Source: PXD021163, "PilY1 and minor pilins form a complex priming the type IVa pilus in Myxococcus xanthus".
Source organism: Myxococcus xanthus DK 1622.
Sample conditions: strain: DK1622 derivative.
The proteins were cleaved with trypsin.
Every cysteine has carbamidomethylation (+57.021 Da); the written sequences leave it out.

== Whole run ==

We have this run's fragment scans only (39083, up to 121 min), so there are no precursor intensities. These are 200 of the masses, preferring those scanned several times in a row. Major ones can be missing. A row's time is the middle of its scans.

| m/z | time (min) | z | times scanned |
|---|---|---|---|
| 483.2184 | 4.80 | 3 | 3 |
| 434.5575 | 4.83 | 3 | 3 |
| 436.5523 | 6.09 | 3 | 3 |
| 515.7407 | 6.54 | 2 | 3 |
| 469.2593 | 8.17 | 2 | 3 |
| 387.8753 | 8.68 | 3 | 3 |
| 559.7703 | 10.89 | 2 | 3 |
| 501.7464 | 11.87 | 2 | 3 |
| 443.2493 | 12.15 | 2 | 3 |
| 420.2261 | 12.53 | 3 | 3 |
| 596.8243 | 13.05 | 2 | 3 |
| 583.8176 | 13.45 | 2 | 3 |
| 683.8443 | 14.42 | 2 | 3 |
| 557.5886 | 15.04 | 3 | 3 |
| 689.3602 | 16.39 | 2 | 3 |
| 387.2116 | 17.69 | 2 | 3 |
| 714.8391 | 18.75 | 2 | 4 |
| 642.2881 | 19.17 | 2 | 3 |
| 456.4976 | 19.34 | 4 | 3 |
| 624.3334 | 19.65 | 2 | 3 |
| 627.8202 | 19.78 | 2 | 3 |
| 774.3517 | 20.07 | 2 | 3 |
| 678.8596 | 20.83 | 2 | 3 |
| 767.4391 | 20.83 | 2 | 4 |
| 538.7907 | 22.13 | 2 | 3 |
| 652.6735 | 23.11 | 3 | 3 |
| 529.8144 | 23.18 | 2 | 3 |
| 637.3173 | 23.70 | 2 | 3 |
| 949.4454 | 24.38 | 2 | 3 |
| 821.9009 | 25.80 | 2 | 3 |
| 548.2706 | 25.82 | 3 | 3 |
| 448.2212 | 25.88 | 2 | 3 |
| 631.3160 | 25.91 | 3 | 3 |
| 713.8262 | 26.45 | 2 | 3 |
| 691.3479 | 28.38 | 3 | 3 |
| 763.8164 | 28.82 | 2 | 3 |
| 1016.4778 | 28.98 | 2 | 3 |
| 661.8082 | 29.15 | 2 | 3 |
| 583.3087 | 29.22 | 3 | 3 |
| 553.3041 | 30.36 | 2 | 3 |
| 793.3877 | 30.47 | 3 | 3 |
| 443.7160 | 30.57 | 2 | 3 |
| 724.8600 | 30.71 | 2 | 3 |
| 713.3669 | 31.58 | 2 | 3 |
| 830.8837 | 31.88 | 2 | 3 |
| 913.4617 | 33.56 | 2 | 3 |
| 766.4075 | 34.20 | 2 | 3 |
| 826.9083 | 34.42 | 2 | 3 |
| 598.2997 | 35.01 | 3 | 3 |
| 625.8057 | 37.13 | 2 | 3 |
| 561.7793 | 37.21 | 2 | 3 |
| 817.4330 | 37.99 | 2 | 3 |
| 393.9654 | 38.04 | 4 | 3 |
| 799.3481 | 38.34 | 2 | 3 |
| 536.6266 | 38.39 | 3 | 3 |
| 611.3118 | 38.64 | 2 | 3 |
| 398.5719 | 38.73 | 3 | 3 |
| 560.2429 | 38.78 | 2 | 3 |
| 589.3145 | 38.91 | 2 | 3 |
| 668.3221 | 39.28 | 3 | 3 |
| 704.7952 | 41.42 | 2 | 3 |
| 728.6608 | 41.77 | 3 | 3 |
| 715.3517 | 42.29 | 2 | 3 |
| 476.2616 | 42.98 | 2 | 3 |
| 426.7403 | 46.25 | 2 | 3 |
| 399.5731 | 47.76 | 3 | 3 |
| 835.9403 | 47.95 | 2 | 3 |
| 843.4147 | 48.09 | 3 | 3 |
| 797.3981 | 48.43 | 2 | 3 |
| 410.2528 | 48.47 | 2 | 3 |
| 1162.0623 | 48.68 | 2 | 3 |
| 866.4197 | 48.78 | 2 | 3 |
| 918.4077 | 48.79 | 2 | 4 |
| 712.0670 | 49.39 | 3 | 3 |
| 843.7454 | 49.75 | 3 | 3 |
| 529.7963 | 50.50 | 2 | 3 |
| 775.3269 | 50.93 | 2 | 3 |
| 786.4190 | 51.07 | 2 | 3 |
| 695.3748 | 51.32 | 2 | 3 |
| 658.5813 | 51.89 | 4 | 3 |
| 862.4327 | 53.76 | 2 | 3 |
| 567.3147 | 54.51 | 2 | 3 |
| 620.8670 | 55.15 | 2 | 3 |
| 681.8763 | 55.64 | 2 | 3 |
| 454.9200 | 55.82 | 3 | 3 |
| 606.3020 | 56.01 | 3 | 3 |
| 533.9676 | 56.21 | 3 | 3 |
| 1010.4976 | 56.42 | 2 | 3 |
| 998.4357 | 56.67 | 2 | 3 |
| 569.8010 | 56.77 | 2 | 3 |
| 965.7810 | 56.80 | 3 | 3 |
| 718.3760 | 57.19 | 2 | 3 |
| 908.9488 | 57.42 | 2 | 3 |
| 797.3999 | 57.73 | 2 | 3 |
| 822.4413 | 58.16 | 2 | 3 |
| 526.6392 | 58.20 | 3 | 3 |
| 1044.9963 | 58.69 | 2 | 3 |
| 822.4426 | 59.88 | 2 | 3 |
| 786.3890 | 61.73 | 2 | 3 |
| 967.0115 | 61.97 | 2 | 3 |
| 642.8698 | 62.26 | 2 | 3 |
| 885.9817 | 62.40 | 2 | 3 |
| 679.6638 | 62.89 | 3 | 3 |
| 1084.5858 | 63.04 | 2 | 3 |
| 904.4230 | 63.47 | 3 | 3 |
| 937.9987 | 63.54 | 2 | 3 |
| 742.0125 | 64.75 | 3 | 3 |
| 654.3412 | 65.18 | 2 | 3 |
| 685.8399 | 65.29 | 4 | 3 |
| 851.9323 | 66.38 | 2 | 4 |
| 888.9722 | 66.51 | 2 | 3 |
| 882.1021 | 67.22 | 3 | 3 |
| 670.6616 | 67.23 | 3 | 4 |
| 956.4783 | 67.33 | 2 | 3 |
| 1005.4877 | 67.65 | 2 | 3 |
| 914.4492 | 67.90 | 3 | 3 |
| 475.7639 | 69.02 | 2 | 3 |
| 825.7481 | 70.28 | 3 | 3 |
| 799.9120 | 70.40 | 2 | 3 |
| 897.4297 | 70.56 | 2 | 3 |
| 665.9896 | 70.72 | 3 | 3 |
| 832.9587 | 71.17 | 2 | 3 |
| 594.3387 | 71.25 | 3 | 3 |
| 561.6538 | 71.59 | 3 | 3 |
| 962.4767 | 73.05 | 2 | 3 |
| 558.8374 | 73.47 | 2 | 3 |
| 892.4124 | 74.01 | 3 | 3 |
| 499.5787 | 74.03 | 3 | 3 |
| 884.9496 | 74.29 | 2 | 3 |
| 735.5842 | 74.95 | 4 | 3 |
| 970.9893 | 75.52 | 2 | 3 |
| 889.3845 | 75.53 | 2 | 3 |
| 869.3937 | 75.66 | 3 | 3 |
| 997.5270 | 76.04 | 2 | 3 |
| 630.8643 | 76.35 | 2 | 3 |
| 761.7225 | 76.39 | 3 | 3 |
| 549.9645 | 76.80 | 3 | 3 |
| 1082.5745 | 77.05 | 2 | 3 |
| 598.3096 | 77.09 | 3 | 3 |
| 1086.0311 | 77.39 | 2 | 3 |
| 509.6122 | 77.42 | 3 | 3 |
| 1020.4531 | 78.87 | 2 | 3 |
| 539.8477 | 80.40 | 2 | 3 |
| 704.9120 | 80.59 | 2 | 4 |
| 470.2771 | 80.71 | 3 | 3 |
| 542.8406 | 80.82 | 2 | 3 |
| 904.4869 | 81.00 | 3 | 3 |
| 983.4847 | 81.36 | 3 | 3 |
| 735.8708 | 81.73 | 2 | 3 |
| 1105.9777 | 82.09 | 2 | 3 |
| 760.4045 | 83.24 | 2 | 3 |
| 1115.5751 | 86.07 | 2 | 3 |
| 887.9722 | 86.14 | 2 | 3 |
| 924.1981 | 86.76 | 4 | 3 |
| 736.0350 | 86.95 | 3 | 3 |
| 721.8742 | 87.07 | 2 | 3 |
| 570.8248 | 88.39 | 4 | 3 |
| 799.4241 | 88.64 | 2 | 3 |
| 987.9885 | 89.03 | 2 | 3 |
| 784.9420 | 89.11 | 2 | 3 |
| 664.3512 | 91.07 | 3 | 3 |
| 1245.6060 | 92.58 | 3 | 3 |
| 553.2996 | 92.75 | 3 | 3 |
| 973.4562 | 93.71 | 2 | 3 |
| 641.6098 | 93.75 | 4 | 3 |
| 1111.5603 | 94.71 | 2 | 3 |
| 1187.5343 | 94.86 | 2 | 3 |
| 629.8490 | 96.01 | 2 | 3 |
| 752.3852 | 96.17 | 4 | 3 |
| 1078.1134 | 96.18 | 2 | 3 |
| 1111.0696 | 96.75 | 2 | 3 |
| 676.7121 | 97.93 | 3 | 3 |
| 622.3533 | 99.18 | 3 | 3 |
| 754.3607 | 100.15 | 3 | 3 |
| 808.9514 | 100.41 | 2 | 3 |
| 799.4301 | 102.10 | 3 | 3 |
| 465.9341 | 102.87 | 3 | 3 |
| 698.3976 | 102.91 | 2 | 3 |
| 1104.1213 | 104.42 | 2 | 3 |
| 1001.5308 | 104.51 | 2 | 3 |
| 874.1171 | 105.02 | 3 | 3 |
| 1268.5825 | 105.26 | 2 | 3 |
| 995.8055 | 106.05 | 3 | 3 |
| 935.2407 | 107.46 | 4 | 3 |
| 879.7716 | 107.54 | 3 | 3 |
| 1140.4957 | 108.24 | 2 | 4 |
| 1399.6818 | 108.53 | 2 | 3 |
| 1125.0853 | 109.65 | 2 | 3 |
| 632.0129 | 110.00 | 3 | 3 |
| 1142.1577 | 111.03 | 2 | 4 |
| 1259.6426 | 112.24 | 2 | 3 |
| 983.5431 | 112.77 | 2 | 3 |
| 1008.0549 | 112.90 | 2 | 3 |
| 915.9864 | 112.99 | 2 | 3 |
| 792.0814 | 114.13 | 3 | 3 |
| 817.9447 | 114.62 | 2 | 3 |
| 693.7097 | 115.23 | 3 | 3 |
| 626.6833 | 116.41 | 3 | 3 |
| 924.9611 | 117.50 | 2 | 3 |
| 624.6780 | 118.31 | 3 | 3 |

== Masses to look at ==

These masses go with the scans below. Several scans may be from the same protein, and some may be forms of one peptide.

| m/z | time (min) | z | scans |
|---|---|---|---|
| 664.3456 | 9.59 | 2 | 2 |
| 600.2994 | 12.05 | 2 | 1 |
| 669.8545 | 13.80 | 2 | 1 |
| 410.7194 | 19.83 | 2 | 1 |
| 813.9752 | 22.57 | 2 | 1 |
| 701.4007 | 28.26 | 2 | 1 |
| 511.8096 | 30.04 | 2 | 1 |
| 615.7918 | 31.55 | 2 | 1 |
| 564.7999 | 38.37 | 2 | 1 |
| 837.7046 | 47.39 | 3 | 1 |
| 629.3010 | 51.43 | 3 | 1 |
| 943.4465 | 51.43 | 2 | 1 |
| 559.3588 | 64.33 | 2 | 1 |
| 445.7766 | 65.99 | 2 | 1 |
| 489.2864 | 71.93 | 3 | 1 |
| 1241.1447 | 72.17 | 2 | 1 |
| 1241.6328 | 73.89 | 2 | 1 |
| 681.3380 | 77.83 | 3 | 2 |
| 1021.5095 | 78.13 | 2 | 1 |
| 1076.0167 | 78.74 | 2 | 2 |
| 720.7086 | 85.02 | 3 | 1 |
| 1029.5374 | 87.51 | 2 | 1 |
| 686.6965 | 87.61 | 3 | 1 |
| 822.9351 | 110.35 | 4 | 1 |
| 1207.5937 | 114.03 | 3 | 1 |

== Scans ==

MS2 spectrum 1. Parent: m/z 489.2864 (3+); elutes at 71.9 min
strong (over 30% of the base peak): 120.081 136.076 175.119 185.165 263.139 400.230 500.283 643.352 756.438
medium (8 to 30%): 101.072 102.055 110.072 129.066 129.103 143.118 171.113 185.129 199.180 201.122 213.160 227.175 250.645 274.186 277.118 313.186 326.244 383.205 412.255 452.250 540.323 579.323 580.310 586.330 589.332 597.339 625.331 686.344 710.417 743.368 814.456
Ion assignments:
y1 +R	175.119
y3 +PQ	400.230
y5 +SV	586.330
y6 +G	643.352
y7 +L	756.438
b3 +QAL	313.186
b4 +V	412.255
b6 +QG	597.339
b7 +L	710.417
y3-NH3	383.205
b6-H2O	579.323
b6-NH3	580.310
a1	101.072
Best hit: QALVQGLLGSVPQR
Estimated confidence: 99%

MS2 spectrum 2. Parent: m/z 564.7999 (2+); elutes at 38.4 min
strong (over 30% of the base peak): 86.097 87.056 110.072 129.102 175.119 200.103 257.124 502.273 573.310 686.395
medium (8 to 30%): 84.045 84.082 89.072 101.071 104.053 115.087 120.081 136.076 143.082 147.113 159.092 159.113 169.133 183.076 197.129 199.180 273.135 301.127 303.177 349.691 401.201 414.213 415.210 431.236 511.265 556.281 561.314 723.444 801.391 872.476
Ion assignments:
y1 +R	175.119
y3 +GA	303.177
y4 +Q	431.236
y5 +A	502.273
y6 +A	573.310
y7 +L	686.395
y8 +W	872.476
b2 +AA	143.082
b3 +N	257.124
y4-NH3	414.213
a2	115.087
int. AQ	200.103
int. NW-CO	273.135
int. NW	301.127
imm. Q-NH3	84.045
imm. L/I	86.097
imm. N	87.056
imm. Q	101.071
imm. W	159.092
Best hit: AANWLAAQGAR
Estimated confidence: 99%

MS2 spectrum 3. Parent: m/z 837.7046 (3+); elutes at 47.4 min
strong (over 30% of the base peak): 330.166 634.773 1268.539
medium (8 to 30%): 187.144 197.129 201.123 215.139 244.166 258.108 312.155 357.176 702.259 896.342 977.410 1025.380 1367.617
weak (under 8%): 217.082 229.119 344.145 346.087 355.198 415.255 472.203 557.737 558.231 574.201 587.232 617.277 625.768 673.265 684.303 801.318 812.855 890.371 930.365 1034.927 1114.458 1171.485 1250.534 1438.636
Ion assignments:
y2 +PK	244.166
y5 +EDE	617.277
y8 +ASD	890.371
y9 +S	977.410
y10 +H	1114.458
y10++	557.737
y11 +G	1171.485
y12 +P	1268.539
y12++	634.773
y13 +V	1367.617
y13++	684.303
y14 +A	1438.636
y16++ +DA	812.855
y20++	1034.927
b2 +LT	215.139
b3 +D	330.166
y3-H2O	355.198
y7-H2O	801.318
y12-H2O	1250.534
y12-H2O++	625.768
b2-H2O	197.129
b3-H2O	312.155
a2	187.144
int. DL-CO	201.123
int. TD	217.082
int. DL	229.119
int. DAA	258.108
int. DLD	344.145
int. DDD	346.087
int. VDAA	357.176
Best hit: LTDLDDDVDAAVPGHSASDEDEPK
Estimated confidence: 99%

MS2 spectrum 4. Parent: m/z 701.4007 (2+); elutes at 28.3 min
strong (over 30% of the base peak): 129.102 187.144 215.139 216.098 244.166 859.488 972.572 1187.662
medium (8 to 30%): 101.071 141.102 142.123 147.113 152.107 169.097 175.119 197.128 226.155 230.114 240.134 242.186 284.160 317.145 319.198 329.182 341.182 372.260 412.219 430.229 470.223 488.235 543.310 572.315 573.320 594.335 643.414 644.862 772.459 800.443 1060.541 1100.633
Ion assignments:
y1 +K	147.113
y2 +P	244.166
y3 +K	372.260
y6 +GTL	643.414
y7 +E	772.459
y8 +S	859.488
y9 +I	972.572
y10 +Q	1100.633
y11 +S	1187.662
y11++	594.335
y12++ +T	644.862
b2 +LT	215.139
b4 +SQ	430.229
b5 +I	543.310
y1-H2O	129.102
y2-H2O	226.155
b2-H2O	197.128
b3-H2O	284.160
b4-H2O	412.219
a2	187.144
int. SQ	216.098
int. LK	242.186
int. TSQ	317.145
int. SQI	329.182
imm. Q	101.071
Best hit: LTSQISEGTLKPK
Estimated confidence: 99%

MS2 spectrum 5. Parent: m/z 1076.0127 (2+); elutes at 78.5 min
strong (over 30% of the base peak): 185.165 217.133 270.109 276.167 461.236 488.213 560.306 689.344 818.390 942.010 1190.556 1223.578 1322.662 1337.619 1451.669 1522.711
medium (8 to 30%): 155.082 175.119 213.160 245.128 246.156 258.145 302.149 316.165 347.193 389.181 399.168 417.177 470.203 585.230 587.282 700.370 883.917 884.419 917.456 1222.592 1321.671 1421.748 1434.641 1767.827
Ion assignments:
y3 +AEK	347.193
y4 +N	461.236
y5 +V	560.306
y6 +E	689.344
y7 +E	818.390
y8 +V	917.456
y11 +N[Deamidated]GT	1190.556
y12 +F	1337.619
y13 +N	1451.669
y14 +A	1522.711
y16++ +PF	883.917
b2 +VI	213.160
b7	700.370
y2-H2O	258.145
y13-NH3	1434.641
a2	185.165
int. GP	155.082
int. PF-CO	217.133
int. PF	245.128
int. DGP	270.109
int. GPF	302.149
int. PFA	316.165
int. DGPF	417.177
y16++ isotope	884.419
Best hit: VIDGPFANFN[Deamidated]GTVEEVNAEK
Estimated confidence: 90%

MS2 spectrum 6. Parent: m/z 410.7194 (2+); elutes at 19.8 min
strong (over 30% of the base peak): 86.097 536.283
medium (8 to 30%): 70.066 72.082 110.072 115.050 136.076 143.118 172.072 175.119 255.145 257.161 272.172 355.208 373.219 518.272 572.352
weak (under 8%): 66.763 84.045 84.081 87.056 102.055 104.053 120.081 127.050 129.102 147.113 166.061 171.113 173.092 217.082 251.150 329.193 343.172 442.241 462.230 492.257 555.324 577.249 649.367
Ion assignments:
y1 +R	175.119
y2 +P	272.172
y3 +T	373.219
y4 +Y	536.283
y5 +L	649.367
b2 +GG	115.050
b3 +G	172.072
y2-NH3	255.145
y3-H2O	355.208
y4-H2O	518.272
a2	87.056
int. GL-CO	143.118
int. GL	171.113
imm. P	70.066
imm. L/I	86.097
imm. Y	136.076
Best hit: GGGLYTPR
Estimated confidence: 99%

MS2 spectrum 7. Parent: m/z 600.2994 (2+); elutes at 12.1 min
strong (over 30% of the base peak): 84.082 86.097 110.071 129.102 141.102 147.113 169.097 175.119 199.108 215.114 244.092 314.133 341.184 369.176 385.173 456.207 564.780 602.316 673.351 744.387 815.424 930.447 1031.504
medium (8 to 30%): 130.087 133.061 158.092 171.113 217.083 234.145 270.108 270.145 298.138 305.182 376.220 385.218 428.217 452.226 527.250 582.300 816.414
Ion assignments:
y1 +K	147.113
y2 +S	234.145
y3 +A	305.182
y4 +A	376.220
y6 +PE	602.316
y7 +A	673.351
y8 +A	744.387
y9 +A	815.424
y10 +D	930.447
y11 +T	1031.504
y12++ +P	564.780
b2 +AP	169.097
b3 +T	270.145
b4 +D	385.173
b5 +A	456.207
b6 +A	527.250
y1-H2O	129.102
y1-NH3	130.087
a2	141.102
a5	428.217
int. PT-CO	171.113
int. PT	199.108
int. TD	217.083
int. APE	298.138
int. PTD	314.133
int. AAPE	369.176
imm. K-NH3	84.082
Best hit: APTDAAAPEAASK
Estimated confidence: 99%

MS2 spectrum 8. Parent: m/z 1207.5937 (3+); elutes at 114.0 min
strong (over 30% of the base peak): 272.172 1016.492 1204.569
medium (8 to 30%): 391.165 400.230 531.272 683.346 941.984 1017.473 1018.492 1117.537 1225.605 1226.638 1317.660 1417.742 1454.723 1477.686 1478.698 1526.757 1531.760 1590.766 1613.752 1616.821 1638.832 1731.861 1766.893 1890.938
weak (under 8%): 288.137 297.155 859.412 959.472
Ion assignments: no ion series assigned
Best hit: no confident match

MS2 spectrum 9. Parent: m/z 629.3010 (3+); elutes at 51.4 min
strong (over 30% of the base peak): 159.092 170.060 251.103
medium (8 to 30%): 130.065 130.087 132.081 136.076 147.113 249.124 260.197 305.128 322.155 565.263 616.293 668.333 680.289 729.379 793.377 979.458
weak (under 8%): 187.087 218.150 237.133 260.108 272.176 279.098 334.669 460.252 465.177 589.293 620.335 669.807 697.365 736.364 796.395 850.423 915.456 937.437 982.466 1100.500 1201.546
Ion assignments:
y1 +K	147.113
y2 +A	218.150
y4 +NQ	460.252
y5 +E	589.293
y6 +F	736.364
y8 +SN	937.437
y9 +Y	1100.500
y10 +T	1201.546
y11++ +H	669.807
y1-NH3	130.087
a2	322.155
imm. Y	136.076
imm. W	159.092
Best hit: WYVVHTYSNFENQAK
Estimated confidence: 99%

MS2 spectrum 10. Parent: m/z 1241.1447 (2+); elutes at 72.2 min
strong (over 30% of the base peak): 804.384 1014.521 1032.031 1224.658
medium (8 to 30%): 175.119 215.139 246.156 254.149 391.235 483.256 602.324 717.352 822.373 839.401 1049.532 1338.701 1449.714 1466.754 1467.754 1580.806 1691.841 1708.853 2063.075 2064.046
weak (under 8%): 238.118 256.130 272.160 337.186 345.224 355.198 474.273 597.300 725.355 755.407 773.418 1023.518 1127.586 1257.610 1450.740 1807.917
Ion assignments:
y1 +R	175.119
y2 +A	246.156
y3 +V	345.224
y5 +QE	602.324
y6 +D	717.352
y7 +S	804.384
y9 +PI	1014.521
y11 +PL	1224.658
y12 +N	1338.701
y13 +Q	1466.754
y14 +N	1580.806
y15 +Q	1708.853
y16 +V	1807.917
y19++ +PGT	1032.031
b2 +IT	215.139
b3 +G	272.160
b8	773.418
b12	1257.610
b14 +PL	1467.754
y15-NH3	1691.841
y19-NH3++	1023.518
b3-H2O	254.149
b8-H2O	755.407
b14-NH3	1450.740
int. PGT-H2O	238.118
int. PGT	256.130
int. PGTV	355.198
int. PGTVQ	483.256
int. PGTVQN	597.300
Best hit: ITGFPGTVQNQNPLPISDQEVAR
Estimated confidence: 99%

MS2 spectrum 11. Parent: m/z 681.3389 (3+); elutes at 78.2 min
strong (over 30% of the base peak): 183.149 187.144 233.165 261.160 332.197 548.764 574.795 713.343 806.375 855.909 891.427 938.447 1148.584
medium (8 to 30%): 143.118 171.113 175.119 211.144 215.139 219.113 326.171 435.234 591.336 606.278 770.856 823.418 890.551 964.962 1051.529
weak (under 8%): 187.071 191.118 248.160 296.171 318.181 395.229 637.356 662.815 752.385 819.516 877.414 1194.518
Ion assignments:
y1 +R	175.119
y3 +PY	435.234
y4 +R	591.336
y4++	296.171
y9++	548.764
y10++ +D	606.278
y11++ +L	662.815
y12++ +T	713.343
y13++ +D	770.856
y14++ +A	806.375
y15++ +V	855.909
y16++ +A	891.427
y17++ +F	964.962
b2 +IF	261.160
b3 +A	332.197
y7-NH3	877.414
y10-NH3	1194.518
a2	233.165
int. AV-CO	143.118
int. AV	171.113
int. AD	187.071
int. FA-CO	191.118
int. FA	219.113
int. FAV	318.181
Best hit: IFAVADTLDAMTSDRPYR
Estimated confidence: 99%
Apparently also in the isolation window: TLPIDADELFTK [z=2] - b2 215.139, y2 248.160, y3 395.229, y5 637.356, y6 752.385, y7 823.418, y8 938.447, y9 1051.529, y10 1148.584

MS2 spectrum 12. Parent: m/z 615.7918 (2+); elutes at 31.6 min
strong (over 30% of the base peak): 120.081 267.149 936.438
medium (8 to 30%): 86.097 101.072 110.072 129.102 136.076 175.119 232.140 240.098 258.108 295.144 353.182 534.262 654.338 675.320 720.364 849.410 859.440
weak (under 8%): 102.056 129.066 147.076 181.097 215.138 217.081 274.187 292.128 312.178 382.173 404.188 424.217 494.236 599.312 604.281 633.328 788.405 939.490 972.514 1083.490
Ion assignments:
y1 +R	175.119
y5	534.262
y6 +V	633.328
y7 +S	720.364
y8 +E	849.410
y9 +S	936.438
b2 +FF	295.144
b3 +S	382.173
a2	267.149
int. SE	217.081
imm. E	102.056
imm. F	120.081
Best hit: FFSESVSNASR
Estimated confidence: 99%
Apparently also in the isolation window: EQLALAYEHR [z=2] - b2 258.108, y2 312.178, y4 604.281, y5 675.320, y6 788.405, y7 859.440

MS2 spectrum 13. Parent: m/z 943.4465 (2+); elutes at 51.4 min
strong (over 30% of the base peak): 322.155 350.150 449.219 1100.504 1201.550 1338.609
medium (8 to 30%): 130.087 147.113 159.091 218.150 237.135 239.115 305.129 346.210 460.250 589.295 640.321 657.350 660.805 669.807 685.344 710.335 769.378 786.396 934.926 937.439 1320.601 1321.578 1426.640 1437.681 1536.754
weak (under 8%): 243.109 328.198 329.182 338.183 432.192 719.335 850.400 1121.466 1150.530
The same neutral mass as scan 9, in a different charge state and at about the same time. The peaks in common include that scan's y1, y2, y4, y5, y8, y9, y10 and y11++.
Ion assignments:
y1 +K	147.113
y2 +A	218.150
y3 +Q	346.210
y4 +N	460.250
y5 +E	589.295
y7 +NF	850.400
y8 +S	937.439
y9 +Y	1100.504
y10 +T	1201.550
y11 +H	1338.609
y11++	669.807
y12 +V	1437.681
y12++	719.335
y13 +V	1536.754
b2 +WY	350.150
b3 +V	449.219
b5 +VH	685.344
b6 +T	786.396
b9 +YSN	1150.530
b11 +FE	1426.640
y1-NH3	130.087
y3-H2O	328.198
y3-NH3	329.182
y11-H2O	1320.601
y11-NH3	1321.578
y11-H2O++	660.805
y12-H2O++	710.335
a2	322.155
a5	657.350
prec-NH3++	934.926
int. VH	237.135
int. HT	239.115
int. NQ	243.109
int. VHT	338.183
imm. W	159.091
Best hit: WYVVHTYSNFENQAK
Estimated confidence: 99%

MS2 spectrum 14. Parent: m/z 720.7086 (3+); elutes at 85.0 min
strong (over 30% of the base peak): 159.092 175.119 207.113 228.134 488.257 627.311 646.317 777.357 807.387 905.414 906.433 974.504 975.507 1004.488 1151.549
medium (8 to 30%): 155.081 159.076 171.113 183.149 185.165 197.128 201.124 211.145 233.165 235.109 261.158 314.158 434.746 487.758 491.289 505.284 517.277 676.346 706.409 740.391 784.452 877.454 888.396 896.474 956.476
Ion assignments:
y1 +R	175.119
y4 +LND	517.277
y5 +E	646.317
y6 +M	777.357
y7 +Q	905.414
y8 +V	1004.488
y9 +F	1151.549
b7	896.474
b8++ +I	505.284
y7-NH3	888.396
Best hit: RKFFPGYIFVQMELNDR
Estimated confidence: 99%

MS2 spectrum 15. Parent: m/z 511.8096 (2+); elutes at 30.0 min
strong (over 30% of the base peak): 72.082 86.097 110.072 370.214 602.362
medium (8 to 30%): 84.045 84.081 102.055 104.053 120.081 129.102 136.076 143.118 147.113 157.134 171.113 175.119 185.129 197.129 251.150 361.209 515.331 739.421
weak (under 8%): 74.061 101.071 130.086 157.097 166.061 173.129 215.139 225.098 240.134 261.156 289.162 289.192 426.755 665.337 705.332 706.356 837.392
Ion assignments:
y1 +R	175.119
y5	515.331
y6 +S	602.362
y7 +H	739.421
y7++	370.214
y8++ +I	426.755
b2 +GI	171.113
y7-H2O++	361.209
a2	143.118
int. GV-CO	129.102
int. GV	157.097
int. HS	225.098
int. IH	251.150
imm. V	72.082
imm. L/I	86.097
imm. H	110.072
Best hit: GIIHSAGVLR
Estimated confidence: 99%

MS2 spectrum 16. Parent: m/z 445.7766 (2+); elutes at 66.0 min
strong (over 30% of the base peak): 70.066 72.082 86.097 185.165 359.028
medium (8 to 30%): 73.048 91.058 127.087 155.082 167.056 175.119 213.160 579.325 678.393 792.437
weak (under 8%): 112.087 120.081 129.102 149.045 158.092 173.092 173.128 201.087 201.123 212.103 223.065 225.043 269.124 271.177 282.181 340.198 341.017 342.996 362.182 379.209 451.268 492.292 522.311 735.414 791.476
Ion assignments:
y1 +R	175.119
y3 +FG	379.209
y4 +I	492.292
y5 +S	579.325
y6 +V	678.393
y7 +L	791.476
b2 +VL	213.160
y1-NH3	158.092
y3-NH3	362.182
a2	185.165
int. SI-CO	173.128
int. SI	201.123
imm. V	72.082
imm. L/I	86.097
imm. R-NH3	112.087
imm. F	120.081
Best hit: VLVSIFGR
Estimated confidence: 99%

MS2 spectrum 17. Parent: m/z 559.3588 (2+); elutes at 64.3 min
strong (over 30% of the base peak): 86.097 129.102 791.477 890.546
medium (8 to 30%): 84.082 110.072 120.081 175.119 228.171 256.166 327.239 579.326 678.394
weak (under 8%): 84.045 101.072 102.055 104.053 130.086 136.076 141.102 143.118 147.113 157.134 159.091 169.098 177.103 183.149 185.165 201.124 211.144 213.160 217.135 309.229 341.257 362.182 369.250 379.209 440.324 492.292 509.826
Against scan 16, this peptide measures about 227.16 Da heavier. The peaks in common include that scan's y1, y3, y4, y5, y6 and y7. Moved by the same mass: scan 16's b2 to 440.324 (b4 here).
Ion assignments:
y1 +R	175.119
y3 +FG	379.209
y4 +I	492.292
y5 +S	579.326
y6 +V	678.394
y7 +L	791.477
y8 +V	890.546
y9++ +K	509.826
b2 +VK	228.171
b3 +V	327.239
b4 +L	440.324
y3-NH3	362.182
b2-NH3	211.144
b3-H2O	309.229
int. VL-CO	185.165
int. SI	201.124
int. VL	213.160
int. KVL	341.257
imm. K-NH3	84.082
imm. L/I	86.097
imm. F	120.081
Best hit: VKVLVSIFGR
Estimated confidence: 99%

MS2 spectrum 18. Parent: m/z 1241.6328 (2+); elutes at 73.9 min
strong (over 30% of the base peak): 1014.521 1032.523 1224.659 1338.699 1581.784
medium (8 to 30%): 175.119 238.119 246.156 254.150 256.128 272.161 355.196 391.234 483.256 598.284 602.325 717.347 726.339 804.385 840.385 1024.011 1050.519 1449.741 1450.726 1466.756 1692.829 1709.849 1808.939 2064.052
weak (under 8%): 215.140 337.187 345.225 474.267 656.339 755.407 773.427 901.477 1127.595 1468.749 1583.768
Relative to scan 10, this peptide measures about 0.98 Da heavier. Recurring here: scan 10's y3, y5, y6, y7, y9, y11, y12 and y13. Shifted by that mass, divided by the ion's charge: scan 10's b14 to 1468.749, y14 to 1581.784, y15 to 1709.849, y19++ to 1032.523.
Ion assignments:
y1 +R	175.119
y2 +A	246.156
y3 +V	345.225
y4 +E	474.267
y5 +Q	602.325
y6 +D	717.347
y7 +S	804.385
y9 +PI	1014.521
y10 +L	1127.595
y11 +P	1224.659
y12 +N	1338.699
y13 +Q	1466.756
y14 +N[Deamidated]	1581.784
y15 +Q	1709.849
y19	2064.052
y19++	1032.523
b2 +IT	215.140
b3 +G	272.161
b8	773.427
b9 +Q	901.477
b14	1468.749
y13-NH3	1449.741
y15-NH3	1692.829
y19-NH3++	1024.011
b3-H2O	254.150
b7-H2O	656.339
b8-H2O	755.407
b14-H2O	1450.726
int. PGT-H2O	238.119
int. PGT	256.128
int. PGTV	355.196
int. PGTVQ	483.256
int. PGTVQN[Deamidated]	598.284
Best hit: ITGFPGTVQN[Deamidated]QNPLPISDQEVAR
Estimated confidence: 99%

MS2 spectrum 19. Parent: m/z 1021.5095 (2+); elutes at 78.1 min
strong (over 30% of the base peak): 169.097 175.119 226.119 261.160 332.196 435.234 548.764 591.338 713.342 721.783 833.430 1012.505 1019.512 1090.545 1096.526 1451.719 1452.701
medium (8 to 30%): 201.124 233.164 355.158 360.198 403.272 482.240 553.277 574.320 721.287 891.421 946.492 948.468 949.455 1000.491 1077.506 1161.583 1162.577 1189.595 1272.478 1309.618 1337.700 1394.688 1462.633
Same neutral mass as scan 11, in a different charge state and at about the same time. The peaks in common include scan 11's b2, b3, y1, y3, y4, y9++, y12++ and y16++.
Ion assignments:
y1 +R	175.119
y3 +PY	435.234
y4 +R	591.338
y9	1096.526
y9++	548.764
y12++ +TLD	713.342
y16++	891.421
b2 +IF	261.160
b3 +A	332.196
b9	946.492
y4-NH3	574.320
a2	233.164
prec-H2O++	1012.505
Best hit: IFAVADTLDAMTSDRPYR
Estimated confidence: 90%

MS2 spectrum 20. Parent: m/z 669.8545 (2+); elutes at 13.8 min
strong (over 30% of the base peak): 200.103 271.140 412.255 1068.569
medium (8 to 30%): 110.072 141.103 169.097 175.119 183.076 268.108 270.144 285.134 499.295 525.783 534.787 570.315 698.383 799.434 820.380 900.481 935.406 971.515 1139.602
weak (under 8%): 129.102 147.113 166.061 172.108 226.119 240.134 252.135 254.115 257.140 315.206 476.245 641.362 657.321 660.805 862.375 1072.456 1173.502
Ion assignments:
y1 +K	147.113
y3 +PA	315.206
y4 +P	412.255
y7 +AAS	641.362
y8 +G	698.383
y9 +T	799.434
y10 +T	900.481
y11 +A	971.515
y12 +P	1068.569
y12++	534.787
y13 +A	1139.602
b2 +AQ	200.103
b3 +A	271.140
y1-H2O	129.102
y12-H2O++	525.783
b2-NH3	183.076
b3-NH3	254.115
a2	172.108
int. AP-CO	141.103
int. AP	169.097
int. APA	240.134
int. PAT-H2O	252.135
int. PAT	270.144
Best hit: AQAPATTGAASPPAK
Estimated confidence: 99%

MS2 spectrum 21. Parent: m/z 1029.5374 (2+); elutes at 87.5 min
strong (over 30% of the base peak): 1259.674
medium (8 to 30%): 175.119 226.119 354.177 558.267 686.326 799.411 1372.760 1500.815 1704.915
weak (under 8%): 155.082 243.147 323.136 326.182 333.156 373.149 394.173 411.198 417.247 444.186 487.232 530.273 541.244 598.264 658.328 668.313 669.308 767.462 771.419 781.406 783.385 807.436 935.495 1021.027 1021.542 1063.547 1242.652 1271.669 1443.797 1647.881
Ion assignments:
y1 +R	175.119
y3 +LE	417.247
y7	807.436
y8 +Q	935.495
y9 +Q	1063.547
y11 +PV	1259.674
y12 +I	1372.760
y13 +A	1443.797
y14 +G	1500.815
y15 +F	1647.881
y16 +G	1704.915
b2 +PG	155.082
b3 +A	226.119
b4 +Q	354.177
b5 +G	411.198
b6 +F	558.267
b8 +GA	686.326
b9 +I	799.411
y11-NH3	1242.652
b5-NH3	394.173
b6-NH3	541.244
b7-NH3	598.264
b8-H2O	668.313
b9-H2O	781.406
a4	326.182
a6	530.273
a8	658.328
a9	771.419
prec-NH3++	1021.027
int. QGF	333.156
Best hit: PGAQGFGAIPVQQGFSVLER
Estimated confidence: 99%

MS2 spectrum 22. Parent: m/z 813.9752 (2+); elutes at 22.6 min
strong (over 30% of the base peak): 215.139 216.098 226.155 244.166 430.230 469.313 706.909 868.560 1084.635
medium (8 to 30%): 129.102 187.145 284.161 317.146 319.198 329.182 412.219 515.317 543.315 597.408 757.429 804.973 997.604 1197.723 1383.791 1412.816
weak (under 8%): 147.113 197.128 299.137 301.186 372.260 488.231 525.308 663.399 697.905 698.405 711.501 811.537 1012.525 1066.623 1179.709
Against scan 4, the neutral mass is about 225.15 Da heavier. Recurring here: that scan's b2, b4, b5, y1, y2 and y3. Moved by the same mass: scan 4's y6 to 868.560 (y8 here), y7 to 997.604 (y9 here), y8 to 1084.635 (y10 here), y9 to 1197.723 (y11 here), y11 to 1412.816 (y13 here).
Ion assignments:
y1 +K	147.113
y2 +P	244.166
y3 +K	372.260
y4 +P	469.313
y5 +K	597.408
y7 +TL	811.537
y8 +G	868.560
y9 +E	997.604
y10 +S	1084.635
y11 +I	1197.723
y12++ +Q	663.399
y13 +S	1412.816
y13++	706.909
y14++ +T	757.429
b2 +LT	215.139
b4 +SQ	430.230
b5 +I	543.315
b13	1383.791
y1-H2O	129.102
y2-H2O	226.155
y10-H2O	1066.623
y11-H2O	1179.709
y13-H2O++	697.905
b2-H2O	197.128
b3-H2O	284.161
b4-H2O	412.219
b5-H2O	525.308
b10-H2O	1012.525
a2	187.145
a5	515.317
prec-H2O++	804.973
int. SQ	216.098
int. TSQ-H2O	299.137
int. TSQ	317.146
int. SQI	329.182
y13-H2O++ isotope	698.405
Best hit: LTSQISEGTLKPKPK
Estimated confidence: 99%

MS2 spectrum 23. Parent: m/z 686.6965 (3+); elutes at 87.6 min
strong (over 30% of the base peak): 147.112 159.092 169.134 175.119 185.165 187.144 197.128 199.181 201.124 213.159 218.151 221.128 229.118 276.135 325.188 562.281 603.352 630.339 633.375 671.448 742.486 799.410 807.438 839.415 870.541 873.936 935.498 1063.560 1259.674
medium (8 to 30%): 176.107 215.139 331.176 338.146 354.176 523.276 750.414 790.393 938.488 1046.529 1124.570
Same neutral mass as scan 21, in a different charge state and at about the same time. Shared peaks include scan 21's b4, b9, y1, y7, y8, y9 and y11.
Ion assignments:
y1 +R	175.119
y5	603.352
y6 +F	750.414
y7 +G	807.438
y8 +Q	935.498
y9 +Q	1063.560
y11 +PV	1259.674
y11++	630.339
b4	354.176
b9	799.410
y9-NH3	1046.529
y9-H2O++	523.276
int. FGA	276.135
int. PVQ	325.188
Best hit: PGAQGFGAIPVQQGFSVLER
Estimated confidence: 90%

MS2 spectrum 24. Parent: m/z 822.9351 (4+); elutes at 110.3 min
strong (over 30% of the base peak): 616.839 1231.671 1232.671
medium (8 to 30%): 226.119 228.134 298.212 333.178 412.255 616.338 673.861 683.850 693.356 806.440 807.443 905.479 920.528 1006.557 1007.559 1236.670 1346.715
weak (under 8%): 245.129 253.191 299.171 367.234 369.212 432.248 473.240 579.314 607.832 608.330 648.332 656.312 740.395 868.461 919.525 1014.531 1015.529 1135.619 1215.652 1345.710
Ion assignments:
y5	656.312
y7 +VL	868.461
y11	1236.670
y16++	905.479
b11++	648.332
b12++ +A	683.850
b13++ +I	740.395
Best hit: KHPDIGFQMIQAIPFLDTPASIVLSHQER
Estimated confidence: 60%

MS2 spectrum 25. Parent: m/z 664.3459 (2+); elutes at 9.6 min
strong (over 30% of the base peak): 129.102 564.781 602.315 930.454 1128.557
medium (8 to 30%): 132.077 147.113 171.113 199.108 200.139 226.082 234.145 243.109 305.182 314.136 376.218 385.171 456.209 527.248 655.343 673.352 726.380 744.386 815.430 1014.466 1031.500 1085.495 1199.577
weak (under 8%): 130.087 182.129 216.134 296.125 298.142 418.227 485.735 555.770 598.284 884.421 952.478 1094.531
Relative to scan 7, this peptide measures about 128.09 Da heavier. Recurring here: scan 7's y4, y6, y7, y8, y9, y10, y11 and y12++. Shifted by that mass: that scan's b6 to 655.343 (b7 here).
Ion assignments:
y1 +K	147.113
y2 +S	234.145
y3 +A	305.182
y4 +A	376.218
y6 +PE	602.315
y7 +A	673.352
y8 +A	744.386
y9 +A	815.430
y10 +D	930.454
y11 +T	1031.500
y12 +P	1128.557
y12++	564.781
b2 +KA	200.139
b7	655.343
b8 +A	726.380
b10 +PE	952.478
y1-H2O	129.102
y1-NH3	130.087
y2-H2O	216.134
y11-NH3	1014.466
y12-H2O++	555.770
b2-H2O	182.129
int. PT-CO	171.113
int. PT	199.108
int. PTD-H2O	296.125
int. APE	298.142
int. PTD	314.136
int. APTD	385.171
int. PTDAA	456.209
int. PTDAAA	527.248
Best hit: KAPTDAAAPEAASK
Estimated confidence: 99%

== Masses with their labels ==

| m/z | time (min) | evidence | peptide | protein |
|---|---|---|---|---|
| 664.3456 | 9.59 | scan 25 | KAPTDAAAPEAASK | Lipoprotein (Q1D2Z8) |
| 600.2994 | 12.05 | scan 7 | APTDAAAPEAASK | Lipoprotein (Q1D2Z8) |
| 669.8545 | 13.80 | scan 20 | AQAPATTGAASPPAK | Lipoprotein (Q1D2Z8) |
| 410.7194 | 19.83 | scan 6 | GGGLYTPR | Polyketide synthase type I (Q1D4F0) |
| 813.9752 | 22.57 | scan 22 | LTSQISEGTLKPKPK | nusG |
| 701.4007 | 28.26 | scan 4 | LTSQISEGTLKPK | nusG |
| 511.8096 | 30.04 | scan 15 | GIIHSAGVLR | Polyketide synthase type I (Q1D4F0) |
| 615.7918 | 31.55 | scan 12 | FFSESVSNASR | Lipoprotein (Q1D2Z8) |
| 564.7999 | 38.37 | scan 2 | AANWLAAQGAR | Polyketide synthase type I (Q1D4F0) |
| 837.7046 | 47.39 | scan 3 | LTDLDDDVDAAVPGHSASDEDEPK | Response regulator (Q1D4L6) |
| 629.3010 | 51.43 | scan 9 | WYVVHTYSNFENQAK | nusG |
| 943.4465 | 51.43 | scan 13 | WYVVHTYSNFENQAK | nusG |
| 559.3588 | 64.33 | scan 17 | VKVLVSIFGR | nusG |
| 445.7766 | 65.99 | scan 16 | VLVSIFGR | nusG |
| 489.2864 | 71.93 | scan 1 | QALVQGLLGSVPQR | Polyketide synthase type I (Q1D4F0) |
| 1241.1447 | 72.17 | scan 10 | ITGFPGTVQNQNPLPISDQEVAR | nusG |
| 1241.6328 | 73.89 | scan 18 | ITGFPGTVQN[Deamidated]QNPLPISDQEVAR | nusG |
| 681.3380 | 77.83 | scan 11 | IFAVADTLDAMTSDRPYR | Response regulator (Q1D4L6) |
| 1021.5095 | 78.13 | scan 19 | IFAVADTLDAMTSDRPYR | Response regulator (Q1D4L6) |
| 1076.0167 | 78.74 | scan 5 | VIDGPFANFN[Deamidated]GTVEEVNAEK | nusG |
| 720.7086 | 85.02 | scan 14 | RKFFPGYIFVQMELNDR | nusG |
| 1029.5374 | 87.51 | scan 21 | PGAQGFGAIPVQQGFSVLER | Polyketide synthase type I (Q1D4F0) |
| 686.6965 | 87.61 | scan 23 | PGAQGFGAIPVQQGFSVLER | Polyketide synthase type I (Q1D4F0) |
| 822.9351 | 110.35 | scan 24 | KHPDIGFQMIQAIPFLDTPASIVLSHQER (uncertain) | Response regulator (Q1D4L6), if the peptide is right |
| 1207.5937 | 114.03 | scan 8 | no label | - |

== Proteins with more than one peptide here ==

- Scans 1, 2, 6, 15, 21 and 23: 5 peptides of Polyketide synthase type I (MXAN_4298, Q1D4F0). These scans cover residues 1432-1439, 1474-1484, 1540-1549, 1651-1670 and 1699-1712 of its 1853 residues.
- Scans 3, 11 and 19: 2 peptides of Response regulator (MXAN_4232, Q1D4L6). These scans cover residues 292-309 and 376-399 of its 411 residues. Scan 24 may belong here too.
- Scans 4, 5, 9, 10, 13, 14, 16, 17, 18 and 22: 8 peptides of Transcription termination/antitermination protein NusG (nusG, Q1D7U8). These scans cover residues 5-19, 58-74, 85-122, 133-152 and 155-164 of its 180 residues.
- Scans 7, 12, 20 and 25: 4 peptides of Lipoprotein (MXAN_4814, Q1D2Z8). These scans cover residues 197-207 and 320-348 of its 364 residues.